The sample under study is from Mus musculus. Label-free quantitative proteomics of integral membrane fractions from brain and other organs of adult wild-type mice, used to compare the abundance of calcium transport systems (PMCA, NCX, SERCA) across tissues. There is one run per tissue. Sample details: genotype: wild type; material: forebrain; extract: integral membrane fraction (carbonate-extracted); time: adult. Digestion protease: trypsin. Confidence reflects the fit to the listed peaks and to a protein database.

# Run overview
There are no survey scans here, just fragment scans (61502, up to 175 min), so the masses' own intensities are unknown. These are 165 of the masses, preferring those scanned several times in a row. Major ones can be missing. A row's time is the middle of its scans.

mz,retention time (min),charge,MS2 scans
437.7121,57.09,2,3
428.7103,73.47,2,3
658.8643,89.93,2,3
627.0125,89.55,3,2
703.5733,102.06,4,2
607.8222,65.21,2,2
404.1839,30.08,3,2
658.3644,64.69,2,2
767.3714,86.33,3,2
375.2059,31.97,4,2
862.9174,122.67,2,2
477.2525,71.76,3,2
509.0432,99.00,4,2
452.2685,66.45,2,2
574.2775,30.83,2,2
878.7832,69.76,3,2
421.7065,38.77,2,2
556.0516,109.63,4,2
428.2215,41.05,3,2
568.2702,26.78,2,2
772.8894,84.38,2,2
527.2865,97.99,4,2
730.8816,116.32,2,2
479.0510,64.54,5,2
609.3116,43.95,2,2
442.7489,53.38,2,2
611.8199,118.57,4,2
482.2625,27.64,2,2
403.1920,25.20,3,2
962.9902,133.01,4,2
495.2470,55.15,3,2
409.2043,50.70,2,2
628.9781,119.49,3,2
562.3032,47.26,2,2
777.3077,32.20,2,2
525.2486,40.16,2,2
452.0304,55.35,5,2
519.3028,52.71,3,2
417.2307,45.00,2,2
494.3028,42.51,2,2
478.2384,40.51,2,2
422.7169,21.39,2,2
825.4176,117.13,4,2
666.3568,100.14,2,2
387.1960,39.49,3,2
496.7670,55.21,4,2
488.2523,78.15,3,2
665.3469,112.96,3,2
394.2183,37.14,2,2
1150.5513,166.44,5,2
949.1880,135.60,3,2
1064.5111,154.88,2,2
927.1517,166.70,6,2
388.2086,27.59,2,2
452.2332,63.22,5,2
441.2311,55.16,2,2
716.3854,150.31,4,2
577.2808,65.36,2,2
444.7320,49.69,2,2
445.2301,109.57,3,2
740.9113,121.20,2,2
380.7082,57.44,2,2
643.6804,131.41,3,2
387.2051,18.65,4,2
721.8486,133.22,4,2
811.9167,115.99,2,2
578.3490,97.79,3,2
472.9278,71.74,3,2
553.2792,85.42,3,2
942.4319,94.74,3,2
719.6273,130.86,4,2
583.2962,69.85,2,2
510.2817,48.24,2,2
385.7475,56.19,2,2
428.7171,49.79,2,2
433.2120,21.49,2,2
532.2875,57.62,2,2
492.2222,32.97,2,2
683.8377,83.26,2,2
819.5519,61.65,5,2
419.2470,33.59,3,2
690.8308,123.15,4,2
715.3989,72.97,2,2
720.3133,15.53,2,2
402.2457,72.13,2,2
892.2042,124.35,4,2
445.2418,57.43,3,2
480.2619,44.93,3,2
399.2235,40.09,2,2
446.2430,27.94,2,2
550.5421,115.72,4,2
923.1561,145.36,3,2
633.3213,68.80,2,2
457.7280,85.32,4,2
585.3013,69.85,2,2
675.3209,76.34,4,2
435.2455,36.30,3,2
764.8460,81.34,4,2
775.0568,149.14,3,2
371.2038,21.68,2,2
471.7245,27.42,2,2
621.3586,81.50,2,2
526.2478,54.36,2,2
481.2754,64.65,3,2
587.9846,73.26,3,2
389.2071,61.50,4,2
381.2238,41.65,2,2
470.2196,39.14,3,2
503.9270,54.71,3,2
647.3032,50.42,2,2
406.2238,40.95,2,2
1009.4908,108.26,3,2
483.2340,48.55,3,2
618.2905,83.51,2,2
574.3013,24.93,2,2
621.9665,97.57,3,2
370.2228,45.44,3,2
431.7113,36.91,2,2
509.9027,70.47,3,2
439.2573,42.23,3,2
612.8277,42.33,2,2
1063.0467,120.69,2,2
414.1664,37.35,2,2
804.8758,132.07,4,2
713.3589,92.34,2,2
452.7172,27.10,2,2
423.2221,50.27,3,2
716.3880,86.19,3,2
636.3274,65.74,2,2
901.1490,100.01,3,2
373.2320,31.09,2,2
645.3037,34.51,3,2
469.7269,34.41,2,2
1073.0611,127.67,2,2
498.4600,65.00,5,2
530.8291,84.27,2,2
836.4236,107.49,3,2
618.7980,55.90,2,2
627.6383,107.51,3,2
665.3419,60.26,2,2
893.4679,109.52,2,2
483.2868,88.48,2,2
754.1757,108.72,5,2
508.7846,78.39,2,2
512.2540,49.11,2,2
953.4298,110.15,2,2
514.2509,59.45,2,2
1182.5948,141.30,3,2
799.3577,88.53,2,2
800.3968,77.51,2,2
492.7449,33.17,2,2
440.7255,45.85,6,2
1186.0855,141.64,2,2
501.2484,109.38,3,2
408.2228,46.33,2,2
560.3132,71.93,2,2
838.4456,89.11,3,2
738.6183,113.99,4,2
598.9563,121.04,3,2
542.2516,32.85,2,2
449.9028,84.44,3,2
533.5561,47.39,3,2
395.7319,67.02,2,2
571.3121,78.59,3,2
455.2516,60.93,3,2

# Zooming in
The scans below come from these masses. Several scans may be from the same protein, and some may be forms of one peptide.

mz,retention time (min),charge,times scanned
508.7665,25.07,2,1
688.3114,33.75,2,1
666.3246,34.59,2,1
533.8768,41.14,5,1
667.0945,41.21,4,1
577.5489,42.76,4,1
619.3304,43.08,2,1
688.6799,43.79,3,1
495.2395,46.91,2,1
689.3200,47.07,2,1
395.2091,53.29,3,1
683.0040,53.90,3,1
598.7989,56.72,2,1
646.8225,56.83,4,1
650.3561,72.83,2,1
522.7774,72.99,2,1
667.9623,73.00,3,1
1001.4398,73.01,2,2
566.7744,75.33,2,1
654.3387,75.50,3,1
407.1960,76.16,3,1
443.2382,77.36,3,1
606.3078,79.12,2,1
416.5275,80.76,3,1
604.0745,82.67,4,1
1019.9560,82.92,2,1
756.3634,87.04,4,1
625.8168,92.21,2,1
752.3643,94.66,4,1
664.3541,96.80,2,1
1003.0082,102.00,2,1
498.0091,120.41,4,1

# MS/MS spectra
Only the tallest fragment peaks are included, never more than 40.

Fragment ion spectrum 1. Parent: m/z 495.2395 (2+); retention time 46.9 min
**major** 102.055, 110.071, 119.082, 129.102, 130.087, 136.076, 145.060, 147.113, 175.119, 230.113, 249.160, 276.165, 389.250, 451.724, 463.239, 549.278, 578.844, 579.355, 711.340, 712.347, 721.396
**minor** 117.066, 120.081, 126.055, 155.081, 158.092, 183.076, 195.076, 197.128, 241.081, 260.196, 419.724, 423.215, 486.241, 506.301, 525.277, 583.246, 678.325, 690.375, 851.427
Best hit: SGSDHVM[Oxidation]LK (confidence 99%)
Protein: Neural cell adhesion molecule 1 (Ncam1, P13595)
Peak assignments:
110.071 immonium H
117.066 a2
129.102 y1-H2O
130.087 y1-NH3
145.060 b2
147.113 y1
260.196 y2
419.724 y8-CH4SO(2+)
423.215 y7(2+)
451.724 y8(2+)
463.239 parent-CH4SO(2+)
506.301 y4
583.246 b6

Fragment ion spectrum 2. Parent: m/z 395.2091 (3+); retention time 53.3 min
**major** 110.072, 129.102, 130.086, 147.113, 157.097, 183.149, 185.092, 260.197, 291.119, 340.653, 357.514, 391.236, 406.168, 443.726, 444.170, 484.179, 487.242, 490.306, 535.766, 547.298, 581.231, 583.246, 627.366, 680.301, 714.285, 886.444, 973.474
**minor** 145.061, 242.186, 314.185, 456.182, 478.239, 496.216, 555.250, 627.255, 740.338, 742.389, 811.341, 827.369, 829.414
Best hit: LPSGSDHVMLK (confidence 99%)
Protein: Neural cell adhesion molecule 1 (Ncam1, P13595)
Peak assignments:
110.072 immonium H
129.102 y1-H2O
130.086 y1-NH3
145.061 int(SG)
147.113 y1
157.097 int(PS-CO)
183.149 a2
185.092 int(PS)
242.186 y2-H2O
260.197 y2
314.185 y5(2+)
357.514 y10(3+)
391.236 y3
443.726 y8(2+)
444.170 int(PSGSD)
478.239 y9-H2O(2+)
487.242 y9(2+)
490.306 y4
535.766 y10(2+)
581.231 int(PSGSDH)
627.366 y5
742.389 y6
886.444 y8
973.474 y9

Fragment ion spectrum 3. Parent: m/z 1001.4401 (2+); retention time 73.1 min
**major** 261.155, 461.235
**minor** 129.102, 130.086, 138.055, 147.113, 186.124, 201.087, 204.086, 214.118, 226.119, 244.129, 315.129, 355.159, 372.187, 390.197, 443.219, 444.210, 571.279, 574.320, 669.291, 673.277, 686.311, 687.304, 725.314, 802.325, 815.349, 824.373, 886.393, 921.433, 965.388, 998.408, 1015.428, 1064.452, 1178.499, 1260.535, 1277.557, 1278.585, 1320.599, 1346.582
Best hit: NVDKNDEAEYVC[Trioxidation]IAENK (confidence 90%)
Protein: Neural cell adhesion molecule 1 (Ncam1, P13595)
Peak assignments:
129.102 y1-H2O
130.086 y1-NH3
147.113 y1
186.124 a2
201.087 int(EA)
214.118 b2
244.129 y2-NH3
261.155 y2
315.129 int(AEN)
372.187 y3-H2O
390.197 y3
443.219 y4-H2O
444.210 y4-NH3
461.235 y4
571.279 b5
574.320 y5
669.291 b6-NH3
686.311 b6
725.314 y6
815.349 b7
824.373 y7
886.393 b8
998.408 b9-NH3
1015.428 b9
1178.499 b10
1260.535 b11-NH3
1277.557 b11

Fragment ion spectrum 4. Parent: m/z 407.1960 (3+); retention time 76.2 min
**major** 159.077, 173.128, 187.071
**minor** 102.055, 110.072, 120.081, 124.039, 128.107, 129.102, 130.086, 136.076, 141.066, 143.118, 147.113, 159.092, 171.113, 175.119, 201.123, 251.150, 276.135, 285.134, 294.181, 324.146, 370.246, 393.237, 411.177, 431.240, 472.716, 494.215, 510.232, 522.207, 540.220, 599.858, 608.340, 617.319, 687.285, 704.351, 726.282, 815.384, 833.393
Best hit: SLGEESWHFK (confidence 99%)
Protein: Neural cell adhesion molecule 1 (Ncam1, P13595)
Peak assignments:
102.055 immonium E
110.072 immonium H
120.081 immonium F
129.102 y1-H2O
130.086 y1-NH3
143.118 int(LG-CO)
147.113 y1
159.077 int(GE-CO)
159.092 immonium W
171.113 int(LG)
173.128 a2
187.071 int(GE)
201.123 b2
285.134 int(HF)
294.181 y2
324.146 int(WH)
411.177 int(SWH)
431.240 y3
472.716 y7-H2O(2+)
510.232 y8(2+)
540.220 int(ESWH)
617.319 y4
704.351 y5
815.384 y6-H2O
833.393 y6

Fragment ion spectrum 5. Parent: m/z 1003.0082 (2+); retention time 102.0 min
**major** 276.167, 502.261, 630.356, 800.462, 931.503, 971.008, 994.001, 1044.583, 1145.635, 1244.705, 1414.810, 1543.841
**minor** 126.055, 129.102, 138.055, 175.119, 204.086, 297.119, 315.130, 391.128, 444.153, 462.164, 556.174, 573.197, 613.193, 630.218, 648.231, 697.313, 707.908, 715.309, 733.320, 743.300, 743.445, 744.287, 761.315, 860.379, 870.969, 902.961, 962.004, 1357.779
Best hit: EANM[Oxidation]EGIVTIMGLKPETR (confidence 99%)
Protein: Neural cell adhesion molecule 1 (Ncam1, P13595)
Peak assignments:
175.119 y1
276.167 y2
297.119 b3-H2O
315.130 b3
391.128 int(NM[Oxidation]E)
444.153 b4-H2O
462.164 b4
502.261 y4
573.197 b5-H2O
630.218 b6-H2O
630.356 y5
648.231 b6
697.313 b7-CH4SO
707.908 y13(2+)
733.320 a7
743.300 b7-H2O
743.445 y6
744.287 b7-NH3
761.315 b7
800.462 y7
860.379 b8
870.969 y16-CH4SO(2+)
902.961 y16(2+)
931.503 y8
971.008 parent-CH4SO(2+)
994.001 parent-H2O(2+)
1044.583 y9
1145.635 y10
1244.705 y11
1357.779 y12
1414.810 y13
1543.841 y14

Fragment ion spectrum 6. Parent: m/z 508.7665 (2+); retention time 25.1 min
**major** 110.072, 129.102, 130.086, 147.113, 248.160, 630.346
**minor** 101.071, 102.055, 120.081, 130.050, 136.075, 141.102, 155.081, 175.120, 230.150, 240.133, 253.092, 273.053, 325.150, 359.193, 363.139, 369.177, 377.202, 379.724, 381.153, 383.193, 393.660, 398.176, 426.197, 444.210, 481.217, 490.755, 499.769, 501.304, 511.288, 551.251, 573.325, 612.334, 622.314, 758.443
Best hit: unassigned

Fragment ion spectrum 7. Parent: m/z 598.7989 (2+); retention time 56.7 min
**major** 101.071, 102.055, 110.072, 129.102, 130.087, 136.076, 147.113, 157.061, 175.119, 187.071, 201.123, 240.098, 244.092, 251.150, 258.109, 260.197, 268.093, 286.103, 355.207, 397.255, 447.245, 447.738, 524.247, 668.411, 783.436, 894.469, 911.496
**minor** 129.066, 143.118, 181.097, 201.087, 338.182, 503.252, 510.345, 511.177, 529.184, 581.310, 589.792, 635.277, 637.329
Best hit: [Formyl]-AGEQDASIHLK (confidence 75%)
Protein: Neural cell adhesion molecule 1 (Ncam1, P13595), if the peptide is right
Peak assignments:
101.071 immonium Q
102.055 immonium E
110.072 immonium H
129.066 a2
129.102 y1-H2O
130.087 y1-NH3
147.113 y1
157.061 b2
187.071 int(GE)
201.123 int(SI)
244.092 int(QD)
251.150 int(IH)
258.109 a3
260.197 y2
268.093 b3-H2O
286.103 b3
338.182 int(SIH)
397.255 y3
447.245 y8-H2O(2+)
447.738 y8-NH3(2+)
510.345 y4
511.177 b5-H2O
529.184 b5
589.792 parent-H2O(2+)
668.411 y6
783.436 y7
894.469 y8-NH3
911.496 y8

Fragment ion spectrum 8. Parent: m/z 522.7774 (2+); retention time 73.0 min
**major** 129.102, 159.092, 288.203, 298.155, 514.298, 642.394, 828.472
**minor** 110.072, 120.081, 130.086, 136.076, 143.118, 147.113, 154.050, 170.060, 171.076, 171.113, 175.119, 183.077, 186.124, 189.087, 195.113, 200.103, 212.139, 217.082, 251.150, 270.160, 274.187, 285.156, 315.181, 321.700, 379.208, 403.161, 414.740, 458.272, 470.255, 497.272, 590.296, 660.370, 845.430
Best hit: SEWKPEIR (confidence 98%)
Protein: Neural cell adhesion molecule 1 (Ncam1, P13595)
Peak assignments:
159.092 immonium W
175.119 y1
189.087 a2
217.082 b2
288.203 y2
315.181 int(WK)
321.700 y5(2+)
403.161 b3
414.740 y6(2+)
470.255 y7-H2O(2+)
497.272 y4-NH3
514.298 y4
642.394 y5
828.472 y6

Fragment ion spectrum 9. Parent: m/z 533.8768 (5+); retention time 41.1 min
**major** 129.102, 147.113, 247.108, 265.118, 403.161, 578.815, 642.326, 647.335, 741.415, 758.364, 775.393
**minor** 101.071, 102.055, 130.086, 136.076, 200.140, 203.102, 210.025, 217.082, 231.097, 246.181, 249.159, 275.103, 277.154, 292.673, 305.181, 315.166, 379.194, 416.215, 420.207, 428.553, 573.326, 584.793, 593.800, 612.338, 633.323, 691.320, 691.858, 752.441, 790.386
Best hit: TEKGPVETKSEPPESEAKPAPTEVK (confidence 90%)
Protein: Neural cell adhesion molecule 1 (Ncam1, P13595)
Peak assignments:
102.055 immonium E
129.102 y1-H2O
130.086 y1-NH3
147.113 y1
203.102 a2
231.097 b2
246.181 y2
315.166 int(EKG)
416.215 b4
428.553 b12(3+)
573.326 y5
578.815 y11(2+)
584.793 b11-H2O(2+)
593.800 b11(2+)
612.338 b6
633.323 b12-H2O(2+)
642.326 b12(2+)
691.858 y13(2+)
741.415 y7
790.386 b15-NH3(2+)

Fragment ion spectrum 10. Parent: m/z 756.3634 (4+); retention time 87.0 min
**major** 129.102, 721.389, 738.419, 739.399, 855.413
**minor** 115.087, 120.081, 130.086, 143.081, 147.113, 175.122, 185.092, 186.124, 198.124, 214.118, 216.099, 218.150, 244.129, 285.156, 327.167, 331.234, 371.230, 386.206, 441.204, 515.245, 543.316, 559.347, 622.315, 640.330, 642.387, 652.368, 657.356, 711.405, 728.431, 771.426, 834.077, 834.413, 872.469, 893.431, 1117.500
Best hit: AATTNPSQGEDLKM[Oxidation]DEGNFKTPDIDLAK (confidence 90%)
Protein: Neural cell adhesion molecule 1 (Ncam1, P13595)
Peak assignments:
115.087 a2
120.081 immonium F
129.102 y1-H2O
130.086 y1-NH3
143.081 b2
147.113 y1
218.150 y2
244.129 b3
327.167 b4-H2O
331.234 y3
441.204 b5-H2O
559.347 y5
771.426 y7
855.413 y15(2+)
872.469 y8
893.431 y24(3+)
1117.500 b21-H2O(2+)

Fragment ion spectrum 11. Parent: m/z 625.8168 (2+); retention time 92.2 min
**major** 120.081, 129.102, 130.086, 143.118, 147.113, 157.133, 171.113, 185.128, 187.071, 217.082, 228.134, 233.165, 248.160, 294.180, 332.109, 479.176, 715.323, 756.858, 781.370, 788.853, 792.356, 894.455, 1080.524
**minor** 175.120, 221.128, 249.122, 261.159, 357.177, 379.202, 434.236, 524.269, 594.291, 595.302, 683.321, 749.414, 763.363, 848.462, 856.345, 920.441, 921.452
Best hit: GLGEIS[Formyl]AATEFK (confidence 85%)
Protein: Neural cell adhesion molecule 1 (Ncam1, P13595)
Peak assignments:
120.081 immonium F
129.102 y1-H2O
130.086 y1-NH3
143.118 a2
147.113 y1
171.113 b2
187.071 int(GE)
228.134 b3
294.180 y2
357.177 b4
524.269 y4
595.302 y5
763.363 y7-H2O
781.370 y7
894.455 y8
1080.524 y10

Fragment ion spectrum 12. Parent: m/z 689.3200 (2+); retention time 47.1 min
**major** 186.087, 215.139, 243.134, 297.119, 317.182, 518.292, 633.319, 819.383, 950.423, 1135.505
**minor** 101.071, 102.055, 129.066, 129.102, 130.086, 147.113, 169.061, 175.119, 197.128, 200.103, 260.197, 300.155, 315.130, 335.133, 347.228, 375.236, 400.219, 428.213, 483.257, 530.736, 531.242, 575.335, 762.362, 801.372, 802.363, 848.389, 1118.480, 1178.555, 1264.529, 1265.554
Best hit: LEGQMGEDGNSIK (confidence 99%)
Protein: Neural cell adhesion molecule 1 (Ncam1, P13595)
Peak assignments:
101.071 immonium Q
102.055 immonium E
129.102 y1-H2O
130.086 y1-NH3
147.113 y1
186.087 int(GQ)
215.139 a2
243.134 b2
260.197 y2
297.119 int(EGQ-H2O)
300.155 b3
315.130 int(EGQ)
347.228 y3
400.219 a4
428.213 b4
518.292 y5
530.736 y10-H2O(2+)
531.242 y10-H2O(2+) iso1
633.319 y6
762.362 y7
801.372 y8-H2O
802.363 y8-NH3
819.383 y8
950.423 y9
1118.480 y11-NH3
1135.505 y11

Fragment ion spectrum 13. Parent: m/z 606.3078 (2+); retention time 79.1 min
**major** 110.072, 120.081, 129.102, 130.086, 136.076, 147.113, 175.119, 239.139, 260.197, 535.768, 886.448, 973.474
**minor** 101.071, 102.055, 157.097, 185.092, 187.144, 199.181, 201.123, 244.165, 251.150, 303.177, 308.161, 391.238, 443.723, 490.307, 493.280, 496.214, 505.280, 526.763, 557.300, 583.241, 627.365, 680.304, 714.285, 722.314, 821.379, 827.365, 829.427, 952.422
Compared with scan 2, the neutral mass is about 28.00 Da heavier. The peaks in common include scan 2's y2, y3, y4, y5, y8, y8(2+), y9 and y10(2+).
Best hit: [Formyl]-LPSGSDHVMLK (confidence 85%)
Protein: Neural cell adhesion molecule 1 (Ncam1, P13595)
Peak assignments:
110.072 immonium H
129.102 y1-H2O
130.086 y1-NH3
147.113 y1
157.097 int(PS-CO)
185.092 int(PS)
239.139 b2
260.197 y2
308.161 b3-H2O
391.238 y3
443.723 y8(2+)
490.307 y4
526.763 y10-H2O(2+)
535.768 y10(2+)
627.365 y5
722.314 b7
821.379 b8
829.427 y7
886.448 y8
952.422 b9
973.474 y9

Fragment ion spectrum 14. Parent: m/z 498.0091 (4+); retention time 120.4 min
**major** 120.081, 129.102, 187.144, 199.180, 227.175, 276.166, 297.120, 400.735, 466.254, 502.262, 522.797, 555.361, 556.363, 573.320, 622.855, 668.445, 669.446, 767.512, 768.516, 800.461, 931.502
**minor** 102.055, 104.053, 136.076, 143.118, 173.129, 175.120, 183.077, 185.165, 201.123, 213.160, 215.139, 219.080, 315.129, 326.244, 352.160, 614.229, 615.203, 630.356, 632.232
Relative to scan 5, this peptide measures about 15.99 Da lighter. Shared peaks include that scan's b3, y1, y2, y4, y5, y7 and y8. Shifted by that mass: that scan's b6 to 632.232.
Best hit: EANMEGIVTIMGLKPETR (confidence 99%)
Protein: Neural cell adhesion molecule 1 (Ncam1, P13595)
Peak assignments:
102.055 a1
104.053 immonium M
173.129 int(VT-CO)
175.120 y1
183.077 b2-H2O
185.165 int(IV-CO)
187.144 int(TI-CO)
201.123 int(VT)
213.160 int(IV)
215.139 int(TI)
276.166 y2
297.120 b3-H2O
315.129 b3
400.735 y7(2+)
466.254 y8(2+)
502.262 y4
522.797 y9(2+)
573.320 y10(2+)
614.229 b6-H2O
615.203 b6-NH3
622.855 y11(2+)
630.356 y5
632.232 b6
800.461 y7
931.502 y8

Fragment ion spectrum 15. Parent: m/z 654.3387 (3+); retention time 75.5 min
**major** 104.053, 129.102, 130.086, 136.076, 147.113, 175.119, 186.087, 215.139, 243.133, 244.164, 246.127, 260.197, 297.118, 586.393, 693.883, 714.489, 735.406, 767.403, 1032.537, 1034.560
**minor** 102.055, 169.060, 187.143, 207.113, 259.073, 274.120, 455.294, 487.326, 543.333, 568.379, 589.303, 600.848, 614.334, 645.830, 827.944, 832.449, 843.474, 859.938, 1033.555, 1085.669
Relative to scan 12, this peptide measures about 583.37 Da heavier. The peaks in common include that scan's b2, y1 and y2.
Best hit: LEGQM[Oxidation]GEDGNSIKVNLIK (confidence 99%)
Protein: Neural cell adhesion molecule 1 (Ncam1, P13595)
Peak assignments:
102.055 immonium E
104.053 immonium M
129.102 y1-H2O
130.086 y1-NH3
147.113 y1
186.087 int(GQ)
187.143 y3(2+)
215.139 a2
243.133 b2
244.164 y4(2+)
260.197 y2
455.294 int(IKVN)
487.326 y4
543.333 y10(2+)
586.393 y5
600.848 y11(2+)
693.883 y13(2+)
714.489 y6
735.406 y14-CH4SO(2+)
767.403 y14(2+)
827.944 y16-CH4SO(2+)
859.938 y16(2+)
1085.669 y10

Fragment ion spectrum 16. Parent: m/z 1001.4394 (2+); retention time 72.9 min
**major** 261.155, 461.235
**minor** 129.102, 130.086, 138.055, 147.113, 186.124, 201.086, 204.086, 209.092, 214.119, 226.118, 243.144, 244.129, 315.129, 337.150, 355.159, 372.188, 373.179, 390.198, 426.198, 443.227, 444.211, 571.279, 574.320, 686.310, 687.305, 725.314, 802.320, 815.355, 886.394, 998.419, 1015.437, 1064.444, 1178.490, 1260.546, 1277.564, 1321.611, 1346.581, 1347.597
The same precursor as scan 3 and at about the same time. Recurring here: scan 3's b10, b11, y1, y2, y3, y4, y5 and y6.
Best hit: NVDKNDEAEYVC[Trioxidation]IAENK (confidence 90%)
Protein: Neural cell adhesion molecule 1 (Ncam1, P13595)
Peak assignments:
129.102 y1-H2O
130.086 y1-NH3
147.113 y1
186.124 a2
201.086 int(EA)
214.119 b2
243.144 y2-H2O
244.129 y2-NH3
261.155 y2
315.129 int(AEN)
372.188 y3-H2O
390.198 y3
443.227 y4-H2O
444.211 y4-NH3
461.235 y4
571.279 b5
574.320 y5
686.310 b6
725.314 y6
815.355 b7
886.394 b8
1015.437 b9
1178.490 b10
1260.546 b11-NH3
1277.564 b11

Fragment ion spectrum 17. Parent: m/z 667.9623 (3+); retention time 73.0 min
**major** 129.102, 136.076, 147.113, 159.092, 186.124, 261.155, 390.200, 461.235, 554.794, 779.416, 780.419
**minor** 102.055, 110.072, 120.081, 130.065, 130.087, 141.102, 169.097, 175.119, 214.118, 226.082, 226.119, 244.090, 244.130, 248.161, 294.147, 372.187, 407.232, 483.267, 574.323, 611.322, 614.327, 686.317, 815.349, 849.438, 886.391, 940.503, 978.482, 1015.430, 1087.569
The same neutral mass as scan 3, in a different charge state and at about the same time. Recurring here: scan 3's b7, b8, b9, y1, y2, y3, y4 and y5.
Best hit: NVDKNDEAEYVC[Trioxidation]IAENK (confidence 85%)
Protein: Neural cell adhesion molecule 1 (Ncam1, P13595)
Peak assignments:
102.055 immonium E
129.102 y1-H2O
130.087 y1-NH3
136.076 immonium Y
147.113 y1
186.124 a2
214.118 b2
244.130 y2-NH3
261.155 y2
372.187 y3-H2O
390.200 y3
461.235 y4
574.323 y5
686.317 b6
815.349 b7
886.391 b8
1015.430 b9

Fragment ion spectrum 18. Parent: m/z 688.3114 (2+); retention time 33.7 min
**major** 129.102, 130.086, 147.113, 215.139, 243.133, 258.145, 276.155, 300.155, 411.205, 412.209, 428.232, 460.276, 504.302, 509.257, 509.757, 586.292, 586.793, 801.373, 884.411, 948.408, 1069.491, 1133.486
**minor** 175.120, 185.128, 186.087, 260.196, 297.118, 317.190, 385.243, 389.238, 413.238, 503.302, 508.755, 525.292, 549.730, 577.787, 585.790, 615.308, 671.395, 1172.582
Relative to scan 12, the neutral mass is about 2.02 Da lighter. The peaks in common include scan 12's b2, b3, y1 and y2. Moved by the same mass: scan 12's y9 to 948.408, y11 to 1133.486.
Best hit: LEGQM[Oxidation]GED[Dehydrated]GNSIK (confidence 55%); alternatively LEGQM[Oxidation]GEDGNS[Dehydrated]IK (confidence 30%)
The fragments leave the site open.
Protein: Neural cell adhesion molecule 1 (Ncam1, P13595)
Peak assignments under the best match:
129.102 y1-H2O
130.086 y1-NH3
147.113 y1
215.139 a2
243.133 b2
260.196 y2
300.155 b3
615.308 y6
801.373 y8
884.411 y9-CH4SO
948.408 y9
1069.491 y11-CH4SO
1133.486 y11

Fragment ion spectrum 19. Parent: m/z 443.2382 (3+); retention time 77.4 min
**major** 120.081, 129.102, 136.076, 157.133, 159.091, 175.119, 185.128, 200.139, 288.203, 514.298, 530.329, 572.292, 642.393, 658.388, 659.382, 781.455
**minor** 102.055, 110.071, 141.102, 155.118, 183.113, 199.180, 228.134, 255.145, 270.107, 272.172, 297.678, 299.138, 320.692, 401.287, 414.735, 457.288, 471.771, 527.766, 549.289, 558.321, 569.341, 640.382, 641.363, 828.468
Compared with scan 8, this peptide measures about 283.15 Da heavier. Recurring here: that scan's y1, y2, y4, y5, y6 and y6(2+).
Best hit: ALAS[Formyl]EWKPEIR (confidence 85%)
Protein: Neural cell adhesion molecule 1 (Ncam1, P13595)
Peak assignments:
102.055 immonium E
157.133 a2
159.091 immonium W
175.119 y1
185.128 b2
288.203 y2
414.735 y6(2+)
514.298 y4
527.766 y8-H2O(2+)
572.292 y9(2+)
642.393 y5
828.468 y6

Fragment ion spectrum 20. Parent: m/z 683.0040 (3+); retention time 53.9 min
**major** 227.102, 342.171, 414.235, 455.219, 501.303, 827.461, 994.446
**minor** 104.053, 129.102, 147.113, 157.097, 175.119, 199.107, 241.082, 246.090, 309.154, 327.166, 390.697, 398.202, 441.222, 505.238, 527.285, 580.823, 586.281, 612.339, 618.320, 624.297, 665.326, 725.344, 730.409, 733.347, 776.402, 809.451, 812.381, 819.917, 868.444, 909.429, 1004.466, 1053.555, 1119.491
Best hit: [Gln->pyro-Glu]-QEAPSTKGPDPEPTQPGTVK (confidence 99%)
Protein: Neural cell adhesion molecule 1 (Ncam1, P13595)
Peak assignments:
129.102 y1-H2O
147.113 y1
199.107 int(PT)
227.102 int(PE)
241.082 b2
309.154 int(PTQ-H2O)
327.166 int(PTQ)
398.202 int(KGPD)
414.235 y8(2+)
501.303 y5
527.285 y10(2+)
612.339 y6-NH3
725.344 b7
730.409 y7
776.402 y15(2+)
809.451 y8-H2O
819.917 y16(2+)
827.461 y8
868.444 y17(2+)
994.446 b10
1053.555 y10

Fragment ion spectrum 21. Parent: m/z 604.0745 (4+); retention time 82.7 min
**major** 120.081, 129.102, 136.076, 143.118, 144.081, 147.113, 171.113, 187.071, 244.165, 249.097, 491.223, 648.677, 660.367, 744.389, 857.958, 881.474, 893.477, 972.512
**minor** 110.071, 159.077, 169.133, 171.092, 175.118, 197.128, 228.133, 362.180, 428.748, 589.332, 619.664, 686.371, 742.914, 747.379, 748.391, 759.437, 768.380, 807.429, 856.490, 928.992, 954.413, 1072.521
Relative to scan 11, this peptide measures about 1162.65 Da heavier. Shared peaks include that scan's b2, b3 and y1.
Best hit: GLGEISAATEFKTQPVREPSAPK (confidence 98%)
Protein: Neural cell adhesion molecule 1 (Ncam1, P13595)
Peak assignments:
120.081 immonium F
129.102 y1-H2O
143.118 a2
147.113 y1
159.077 int(SA)
169.133 int(PV-CO)
171.113 b2
187.071 int(GE)
197.128 int(PV)
228.133 b3
244.165 y2
619.664 y17(3+)
648.677 y18(3+)
686.371 y19(3+)
742.914 y13(2+)
748.391 y21(3+)
807.429 y14(2+)
857.958 y15(2+)
893.477 b17(2+)
928.992 y17(2+)
972.512 y18(2+)

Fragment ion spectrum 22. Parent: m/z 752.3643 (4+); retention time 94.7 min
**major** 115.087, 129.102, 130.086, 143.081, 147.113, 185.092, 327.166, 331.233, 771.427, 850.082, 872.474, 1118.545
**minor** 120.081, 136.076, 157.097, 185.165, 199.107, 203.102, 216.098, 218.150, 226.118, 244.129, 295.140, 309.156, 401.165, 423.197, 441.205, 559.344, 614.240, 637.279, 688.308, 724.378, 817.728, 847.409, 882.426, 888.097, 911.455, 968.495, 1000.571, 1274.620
Compared with scan 10, the neutral mass is about 16.00 Da lighter. Recurring here: scan 10's b2, b3, y1, y2, y3, y5, y7 and y8. Moved by the same mass, divided by the ion's charge: that scan's y15(2+) to 847.409, y24(3+) to 888.097.
Best hit: AATTNPSQGEDLKMDEGNFKTPDIDLAK (confidence 99%)
Protein: Neural cell adhesion molecule 1 (Ncam1, P13595)
Peak assignments:
115.087 a2
120.081 immonium F
129.102 y1-H2O
130.086 y1-NH3
143.081 b2
147.113 y1
157.097 int(PS-CO)
185.092 int(PS)
199.107 int(TP)
203.102 int(TT)
216.098 int(TN)
218.150 y2
226.118 b3-H2O
244.129 b3
327.166 b4-H2O
331.233 y3
441.205 b5-H2O
559.344 y5
614.240 int(PSQGED)
724.378 y13(2+)
771.427 y7
817.728 y22(3+)
847.409 y15(2+)
850.082 y23(3+)
872.474 y8
888.097 y24(3+)
911.455 y16(2+)
1000.571 y9
1118.545 y20(2+)
1274.620 y23(2+)

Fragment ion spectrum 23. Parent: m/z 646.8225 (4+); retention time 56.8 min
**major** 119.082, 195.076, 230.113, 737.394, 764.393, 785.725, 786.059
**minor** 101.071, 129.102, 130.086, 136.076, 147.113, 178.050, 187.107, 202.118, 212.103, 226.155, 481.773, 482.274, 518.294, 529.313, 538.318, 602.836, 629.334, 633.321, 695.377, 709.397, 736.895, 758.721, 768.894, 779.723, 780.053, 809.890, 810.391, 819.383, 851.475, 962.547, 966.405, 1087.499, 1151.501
Compared with scan 12, this peptide measures about 1206.64 Da heavier. Recurring here: that scan's y1, y5, y6 and y8.
Best hit: TQPVREPSAPKLEGQM[Oxidation]GEDGNSIK (confidence 90%)
Protein: Neural cell adhesion molecule 1 (Ncam1, P13595)
Peak assignments:
101.071 immonium Q
129.102 y1-H2O
130.086 y1-NH3
147.113 y1
202.118 a2
212.103 b2-H2O
230.113 b2
482.274 int(PVRE)
518.294 y5
633.321 y6
736.895 b14-H2O(2+)
737.394 b14-NH3(2+)
785.725 y22(3+)
786.059 y22(3+) iso1
809.890 y15(2+)
810.391 y15(2+) iso1
819.383 y8
1087.499 y11-CH4SO
1151.501 y11

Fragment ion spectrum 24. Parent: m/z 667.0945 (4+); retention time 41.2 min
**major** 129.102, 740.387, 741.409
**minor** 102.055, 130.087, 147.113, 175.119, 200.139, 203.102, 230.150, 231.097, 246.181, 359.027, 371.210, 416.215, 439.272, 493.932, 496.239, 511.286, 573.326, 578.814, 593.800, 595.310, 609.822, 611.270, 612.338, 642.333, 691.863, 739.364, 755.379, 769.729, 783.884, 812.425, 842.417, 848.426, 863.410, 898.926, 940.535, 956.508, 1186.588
Same neutral mass as scan 9, at another charge and at about the same time. Shared peaks include that scan's b11(2+), b12(2+), y1, y2, y5, y7, y11(2+) and y13(2+).
Best hit: TEKGPVETKSEPPESEAKPAPTEVK (confidence 99%)
Protein: Neural cell adhesion molecule 1 (Ncam1, P13595)
Peak assignments:
102.055 immonium E
129.102 y1-H2O
130.087 y1-NH3
147.113 y1
200.139 int(AK)
203.102 a2
230.150 int(TK)
231.097 b2
246.181 y2
371.210 y7(2+)
416.215 b4
493.932 y14(3+)
496.239 b5-NH3
573.326 y5
578.814 y11(2+)
593.800 b11(2+)
595.310 b6-NH3
611.270 int(PPESEA)
612.338 b6
642.333 b12(2+)
691.863 y13(2+)
740.387 y14(2+)
741.409 y7
755.379 b14(2+)
769.729 y22(3+)
812.425 y23(3+)
842.417 b8
848.426 y16(2+)
863.410 b16(2+)
898.926 b17(2+)
940.535 y9
1186.588 b11

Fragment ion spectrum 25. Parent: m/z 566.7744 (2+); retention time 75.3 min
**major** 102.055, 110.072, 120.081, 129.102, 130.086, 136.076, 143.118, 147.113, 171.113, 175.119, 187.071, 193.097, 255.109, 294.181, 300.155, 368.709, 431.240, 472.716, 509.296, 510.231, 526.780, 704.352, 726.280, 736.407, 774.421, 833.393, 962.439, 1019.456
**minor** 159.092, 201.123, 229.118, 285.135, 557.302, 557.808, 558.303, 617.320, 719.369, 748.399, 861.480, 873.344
Compared with scan 4, this peptide measures about 87.03 Da lighter. Shared peaks include scan 4's y1, y2, y3, y4, y5, y6 and y8(2+).
Best hit: LGEESWHFK (confidence 99%)
Protein: Neural cell adhesion molecule 1 (Ncam1, P13595)
Peak assignments:
102.055 immonium E
110.072 immonium H
120.081 immonium F
129.102 y1-H2O
130.086 y1-NH3
143.118 a2
147.113 y1
159.092 immonium W
171.113 b2
187.071 int(GE)
285.135 int(HF)
294.181 y2
300.155 b3
431.240 y3
472.716 y7-H2O(2+)
510.231 y8(2+)
617.320 y4
704.352 y5
833.393 y6
962.439 y7
1019.456 y8

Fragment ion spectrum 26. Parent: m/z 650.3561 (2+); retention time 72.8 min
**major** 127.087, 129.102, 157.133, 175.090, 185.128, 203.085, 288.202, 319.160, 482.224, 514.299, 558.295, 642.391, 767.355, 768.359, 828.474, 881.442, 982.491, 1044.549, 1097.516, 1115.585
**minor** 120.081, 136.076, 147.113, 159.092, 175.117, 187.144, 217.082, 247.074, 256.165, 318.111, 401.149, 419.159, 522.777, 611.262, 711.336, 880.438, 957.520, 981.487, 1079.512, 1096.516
Against scan 19, the neutral mass is about 28.00 Da lighter. The peaks in common include that scan's b2, y1, y2, y4, y5 and y6. Shifted by that mass, divided by the ion's charge: that scan's y9(2+) to 558.295.
Best hit: ALASEWKPEIR (confidence 99%)
Protein: Neural cell adhesion molecule 1 (Ncam1, P13595)
Peak assignments:
157.133 a2
159.092 immonium W
175.117 y1
185.128 b2
256.165 b3
288.202 y2
514.299 y4
522.777 y8(2+)
558.295 y9(2+)
642.391 y5
828.474 y6
957.520 y7
1044.549 y8
1115.585 y9
Looks chimeric with: AMDTLGVEYGDK, 2+, precursor 649.80. Ions: y1 147.113, b2 203.085, b3 318.111, y3 319.160, b4 419.159, y4 482.224, y7 767.355, y8 880.438, y9 981.487, y10 1096.516

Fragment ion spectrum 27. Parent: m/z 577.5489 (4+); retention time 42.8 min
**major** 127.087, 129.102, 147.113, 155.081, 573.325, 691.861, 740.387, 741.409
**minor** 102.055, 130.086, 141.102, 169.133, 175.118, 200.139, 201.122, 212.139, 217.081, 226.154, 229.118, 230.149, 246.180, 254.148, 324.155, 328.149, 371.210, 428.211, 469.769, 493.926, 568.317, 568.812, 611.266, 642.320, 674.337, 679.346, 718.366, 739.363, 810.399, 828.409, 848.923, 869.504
Against scan 9, the neutral mass is about 358.18 Da lighter. Shared peaks include that scan's y1, y2, y5, y7 and y13(2+).
Best hit: GPVETKSEPPESEAKPAPTEVK (confidence 90%)
Protein: Neural cell adhesion molecule 1 (Ncam1, P13595)
Peak assignments:
102.055 immonium E
127.087 a2
129.102 y1-H2O
130.086 y1-NH3
147.113 y1
155.081 b2
200.139 int(AK)
201.122 int(VE-CO)
212.139 int(TK-H2O)
217.081 int(SE)
226.154 a3
229.118 int(VE)
230.149 int(TK)
246.180 y2
254.148 b3
324.155 int(EPP)
328.149 int(PTE)
371.210 y7(2+)
493.926 y14(3+)
573.325 y5
611.266 int(PPESEA)
691.861 y13(2+)
718.366 y20(3+)
740.387 y14(2+)
741.409 y7
810.399 b8-H2O
828.409 b8
869.504 y8

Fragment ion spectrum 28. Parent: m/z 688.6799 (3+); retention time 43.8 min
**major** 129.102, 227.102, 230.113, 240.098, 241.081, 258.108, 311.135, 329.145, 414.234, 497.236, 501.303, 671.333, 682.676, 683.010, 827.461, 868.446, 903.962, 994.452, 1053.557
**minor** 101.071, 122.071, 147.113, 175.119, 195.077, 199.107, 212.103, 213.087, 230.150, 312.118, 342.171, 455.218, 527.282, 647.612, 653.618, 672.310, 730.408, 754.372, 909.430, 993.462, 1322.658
Compared with scan 20, the neutral mass is about 17.03 Da heavier. Recurring here: that scan's y1, y5, y7, y8, y8(2+), y10, y10(2+) and y17(2+). Moved by the same mass: scan 20's b2 to 258.108.
Best hit: QEAPSTKGPDPEPTQPGTVK (confidence 90%)
Protein: Neural cell adhesion molecule 1 (Ncam1, P13595)
Peak assignments:
101.071 a1
129.102 y1-H2O
147.113 y1
199.107 int(PT)
213.087 int(PD)
227.102 int(PE)
230.113 a2
230.150 int(TK)
240.098 b2-H2O
241.081 b2-NH3
258.108 b2
311.135 b3-H2O
312.118 b3-NH3
329.145 b3
414.234 y8(2+)
497.236 b10-H2O(2+)
501.303 y5
527.282 y10(2+)
682.676 parent-H2O(3+)
683.010 parent-NH3(3+)
730.408 y7
827.461 y8
868.446 y17(2+)
903.962 y18(2+)
993.462 b10-H2O
994.452 b10-NH3
1053.557 y10
1322.658 y13

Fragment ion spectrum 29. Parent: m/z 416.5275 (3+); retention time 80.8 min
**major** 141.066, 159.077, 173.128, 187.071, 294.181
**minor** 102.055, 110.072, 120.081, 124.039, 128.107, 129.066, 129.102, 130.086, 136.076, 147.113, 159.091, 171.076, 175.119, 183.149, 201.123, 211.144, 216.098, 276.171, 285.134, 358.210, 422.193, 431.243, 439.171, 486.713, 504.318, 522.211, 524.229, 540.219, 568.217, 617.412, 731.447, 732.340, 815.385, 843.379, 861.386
Relative to scan 4, the neutral mass is about 27.99 Da heavier. Shared peaks include scan 4's b2, y1, y2 and y3. Moved by the same mass, divided by the ion's charge: scan 4's y5 to 732.340, y6 to 861.386, y8(2+) to 524.229.
Best hit: SLGEES[Formyl]WHFK (confidence 85%)
Protein: Neural cell adhesion molecule 1 (Ncam1, P13595)
Peak assignments:
102.055 immonium E
110.072 immonium H
120.081 immonium F
129.102 y1-H2O
130.086 y1-NH3
147.113 y1
159.077 int(GE-CO)
159.091 immonium W
173.128 a2
187.071 int(GE)
201.123 b2
276.171 y2-H2O
285.134 int(HF)
294.181 y2
422.193 y6-H2O(2+)
431.243 y3
439.171 int(S[Formyl]WH)
486.713 y7-H2O(2+)
524.229 y8(2+)
568.217 int(ES[Formyl]WH)
732.340 y5
843.379 y6-H2O
861.386 y6

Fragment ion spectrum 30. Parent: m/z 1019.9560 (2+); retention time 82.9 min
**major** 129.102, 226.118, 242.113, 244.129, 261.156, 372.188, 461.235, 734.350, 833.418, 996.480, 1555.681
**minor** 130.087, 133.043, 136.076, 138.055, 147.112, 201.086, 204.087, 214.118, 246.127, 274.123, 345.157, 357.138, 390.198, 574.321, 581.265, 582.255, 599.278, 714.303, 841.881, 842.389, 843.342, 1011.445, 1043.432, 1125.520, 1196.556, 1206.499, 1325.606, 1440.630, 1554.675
Against scan 3, the neutral mass is about 37.03 Da heavier. Shared peaks include that scan's y1, y2, y3, y4 and y5.
Best hit: [Formyl]-NVDKNDEAEYVC[Carbamidomethyl]IAENK (confidence 90%)
Protein: Neural cell adhesion molecule 1 (Ncam1, P13595)
Peak assignments:
129.102 y1-H2O
130.087 y1-NH3
133.043 immonium C(cam)
136.076 immonium Y
147.112 y1
201.086 int(EA)
214.118 a2
242.113 b2
244.129 y2-NH3
246.127 int(C[Carbamidomethyl]I-CO)
261.156 y2
274.123 int(C[Carbamidomethyl]I)
345.157 int(C[Carbamidomethyl]IA)
357.138 b3
372.188 y3-H2O
390.198 y3
461.235 y4
574.321 y5
581.265 b5-H2O
582.255 b5-NH3
599.278 b5
714.303 b6
734.350 y6
833.418 y7
841.881 y14(2+)
842.389 y14(2+) iso1
843.342 b7
996.480 y8
1011.445 parent-NH3(2+)
1043.432 b9
1125.520 y9
1196.556 y10
1206.499 b10
1325.606 y11
1440.630 y12
1554.675 y13
1555.681 y13 iso1

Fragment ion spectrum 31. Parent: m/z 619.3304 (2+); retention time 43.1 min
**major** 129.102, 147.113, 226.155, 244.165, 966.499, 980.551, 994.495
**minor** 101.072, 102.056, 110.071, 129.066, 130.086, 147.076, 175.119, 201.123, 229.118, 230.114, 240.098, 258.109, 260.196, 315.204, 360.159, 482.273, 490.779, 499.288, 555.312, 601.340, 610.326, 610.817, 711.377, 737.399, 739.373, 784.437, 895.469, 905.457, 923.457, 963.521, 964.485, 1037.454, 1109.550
Best hit: [Formyl]-TQPVREPSAPK (confidence 85%)
Protein: Neural cell adhesion molecule 1 (Ncam1, P13595)
Peak assignments:
101.072 immonium Q
102.056 a1
129.102 y1-H2O
130.086 y1-NH3
147.113 y1
226.155 y2-H2O
230.114 a2
240.098 b2-H2O
244.165 y2
258.109 b2
315.204 y3
482.273 int(PVRE)
490.779 y9(2+)
499.288 y5
610.326 b5
610.817 parent-NH3(2+)
711.377 a6
739.373 b6
784.437 y7
895.469 a8
923.457 b8
963.521 y9-NH3
966.499 a9
980.551 y9
994.495 b9

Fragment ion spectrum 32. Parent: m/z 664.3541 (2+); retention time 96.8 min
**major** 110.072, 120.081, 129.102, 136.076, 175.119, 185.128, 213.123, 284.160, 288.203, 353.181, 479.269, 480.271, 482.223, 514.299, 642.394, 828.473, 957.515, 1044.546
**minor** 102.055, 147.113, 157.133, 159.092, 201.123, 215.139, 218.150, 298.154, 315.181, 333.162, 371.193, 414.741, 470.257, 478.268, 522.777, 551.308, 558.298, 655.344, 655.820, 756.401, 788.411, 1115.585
The same neutral mass as scan 19, at another charge, but 19 min later. A modification may sit on another residue here, which would move the fragments between the two sites. The peaks in common include scan 19's y1, y2, y4, y5, y6 and y6(2+).
Best hit: [Formyl]-ALASEWKPEIR (confidence 90%)
Protein: Neural cell adhesion molecule 1 (Ncam1, P13595)
Peak assignments:
102.055 immonium E
159.092 immonium W
175.119 y1
185.128 a2
213.123 b2
284.160 b3
288.203 y2
315.181 int(WK)
353.181 b4-H2O
371.193 b4
414.741 y6(2+)
470.257 y7-H2O(2+)
482.223 b5-H2O
514.299 y4
522.777 y8(2+)
558.298 y9(2+)
642.394 y5
655.344 parent-H2O(2+)
828.473 y6
957.515 y7
1044.546 y8
1115.585 y9

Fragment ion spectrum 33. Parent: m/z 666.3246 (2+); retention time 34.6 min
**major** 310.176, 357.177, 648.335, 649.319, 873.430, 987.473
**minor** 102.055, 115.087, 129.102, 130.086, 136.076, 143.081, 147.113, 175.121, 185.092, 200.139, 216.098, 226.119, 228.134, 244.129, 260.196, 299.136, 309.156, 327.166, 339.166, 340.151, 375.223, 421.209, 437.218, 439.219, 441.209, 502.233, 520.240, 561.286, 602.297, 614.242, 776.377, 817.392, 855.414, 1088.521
Relative to scan 22, this peptide measures about 1674.79 Da lighter. The peaks in common include scan 22's b2, b3 and y1. Shifted by that mass, divided by the ion's charge: that scan's y23(2+) to 437.218 (y8(2+) here).
Best hit: AATTNPSQGEDLK (confidence 99%)
Protein: Neural cell adhesion molecule 1 (Ncam1, P13595)
Peak assignments:
102.055 immonium E
115.087 a2
129.102 y1-H2O
130.086 y1-NH3
143.081 b2
147.113 y1
185.092 int(PS)
216.098 int(TN)
226.119 b3-H2O
244.129 b3
260.196 y2
299.136 int(NPS)
327.166 b4-H2O
375.223 y3
437.218 y8(2+)
441.209 b5-H2O
561.286 y5
614.242 int(PSQGED)
776.377 y7
855.414 y8-H2O
873.430 y8
987.473 y9
1088.521 y10

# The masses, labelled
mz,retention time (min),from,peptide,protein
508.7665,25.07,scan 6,unlabelled,-
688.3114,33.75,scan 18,LEGQM[Oxidation]GED[Dehydrated]GNSIK (site uncertain),Ncam1
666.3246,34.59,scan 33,AATTNPSQGEDLK,Ncam1
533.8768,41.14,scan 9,TEKGPVETKSEPPESEAKPAPTEVK,Ncam1
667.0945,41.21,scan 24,TEKGPVETKSEPPESEAKPAPTEVK,Ncam1
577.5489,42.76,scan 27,GPVETKSEPPESEAKPAPTEVK,Ncam1
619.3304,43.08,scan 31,[Formyl]-TQPVREPSAPK,Ncam1
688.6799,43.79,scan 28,QEAPSTKGPDPEPTQPGTVK,Ncam1
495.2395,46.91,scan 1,SGSDHVM[Oxidation]LK,Ncam1
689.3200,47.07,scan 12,LEGQMGEDGNSIK,Ncam1
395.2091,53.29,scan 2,LPSGSDHVMLK,Ncam1
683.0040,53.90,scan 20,[Gln->pyro-Glu]-QEAPSTKGPDPEPTQPGTVK,Ncam1
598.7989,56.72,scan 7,[Formyl]-AGEQDASIHLK (uncertain),"Ncam1, if the peptide is right"
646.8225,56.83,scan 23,TQPVREPSAPKLEGQM[Oxidation]GEDGNSIK,Ncam1
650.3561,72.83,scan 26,ALASEWKPEIR,Ncam1
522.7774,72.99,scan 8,SEWKPEIR,Ncam1
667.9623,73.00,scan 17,NVDKNDEAEYVC[Trioxidation]IAENK,Ncam1
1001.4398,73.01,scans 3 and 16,NVDKNDEAEYVC[Trioxidation]IAENK,Ncam1
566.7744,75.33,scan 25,LGEESWHFK,Ncam1
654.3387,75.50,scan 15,LEGQM[Oxidation]GEDGNSIKVNLIK,Ncam1
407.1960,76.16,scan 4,SLGEESWHFK,Ncam1
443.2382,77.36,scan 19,ALAS[Formyl]EWKPEIR,Ncam1
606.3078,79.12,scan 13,[Formyl]-LPSGSDHVMLK,Ncam1
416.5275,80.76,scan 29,SLGEES[Formyl]WHFK,Ncam1
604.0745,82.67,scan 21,GLGEISAATEFKTQPVREPSAPK,Ncam1
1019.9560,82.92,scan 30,[Formyl]-NVDKNDEAEYVC[Carbamidomethyl]IAENK,Ncam1
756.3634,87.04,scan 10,AATTNPSQGEDLKM[Oxidation]DEGNFKTPDIDLAK,Ncam1
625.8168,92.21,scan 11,GLGEIS[Formyl]AATEFK,Ncam1
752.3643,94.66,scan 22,AATTNPSQGEDLKMDEGNFKTPDIDLAK,Ncam1
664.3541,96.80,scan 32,[Formyl]-ALASEWKPEIR,Ncam1
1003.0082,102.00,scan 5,EANM[Oxidation]EGIVTIMGLKPETR,Ncam1
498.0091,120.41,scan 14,EANMEGIVTIMGLKPETR,Ncam1

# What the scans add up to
- Scans 1, 2, 3, 4, 5, 8, 9, 10, 11, 12, 13, 14, 15, 16, 17, 18, 19, 20, 21, 22, 23, 24, 25, 26, 27, 28, 29, 30, 31, 32 and 33: 19 peptides of Neural cell adhesion molecule 1 (Ncam1, P13595). These scans cover residues 277-293, 540-549, 555-572, 584-624, 641-662, 975-994, 1010-1037 and 1075-1099 of its 1115 residues. Scan 7 may belong here too.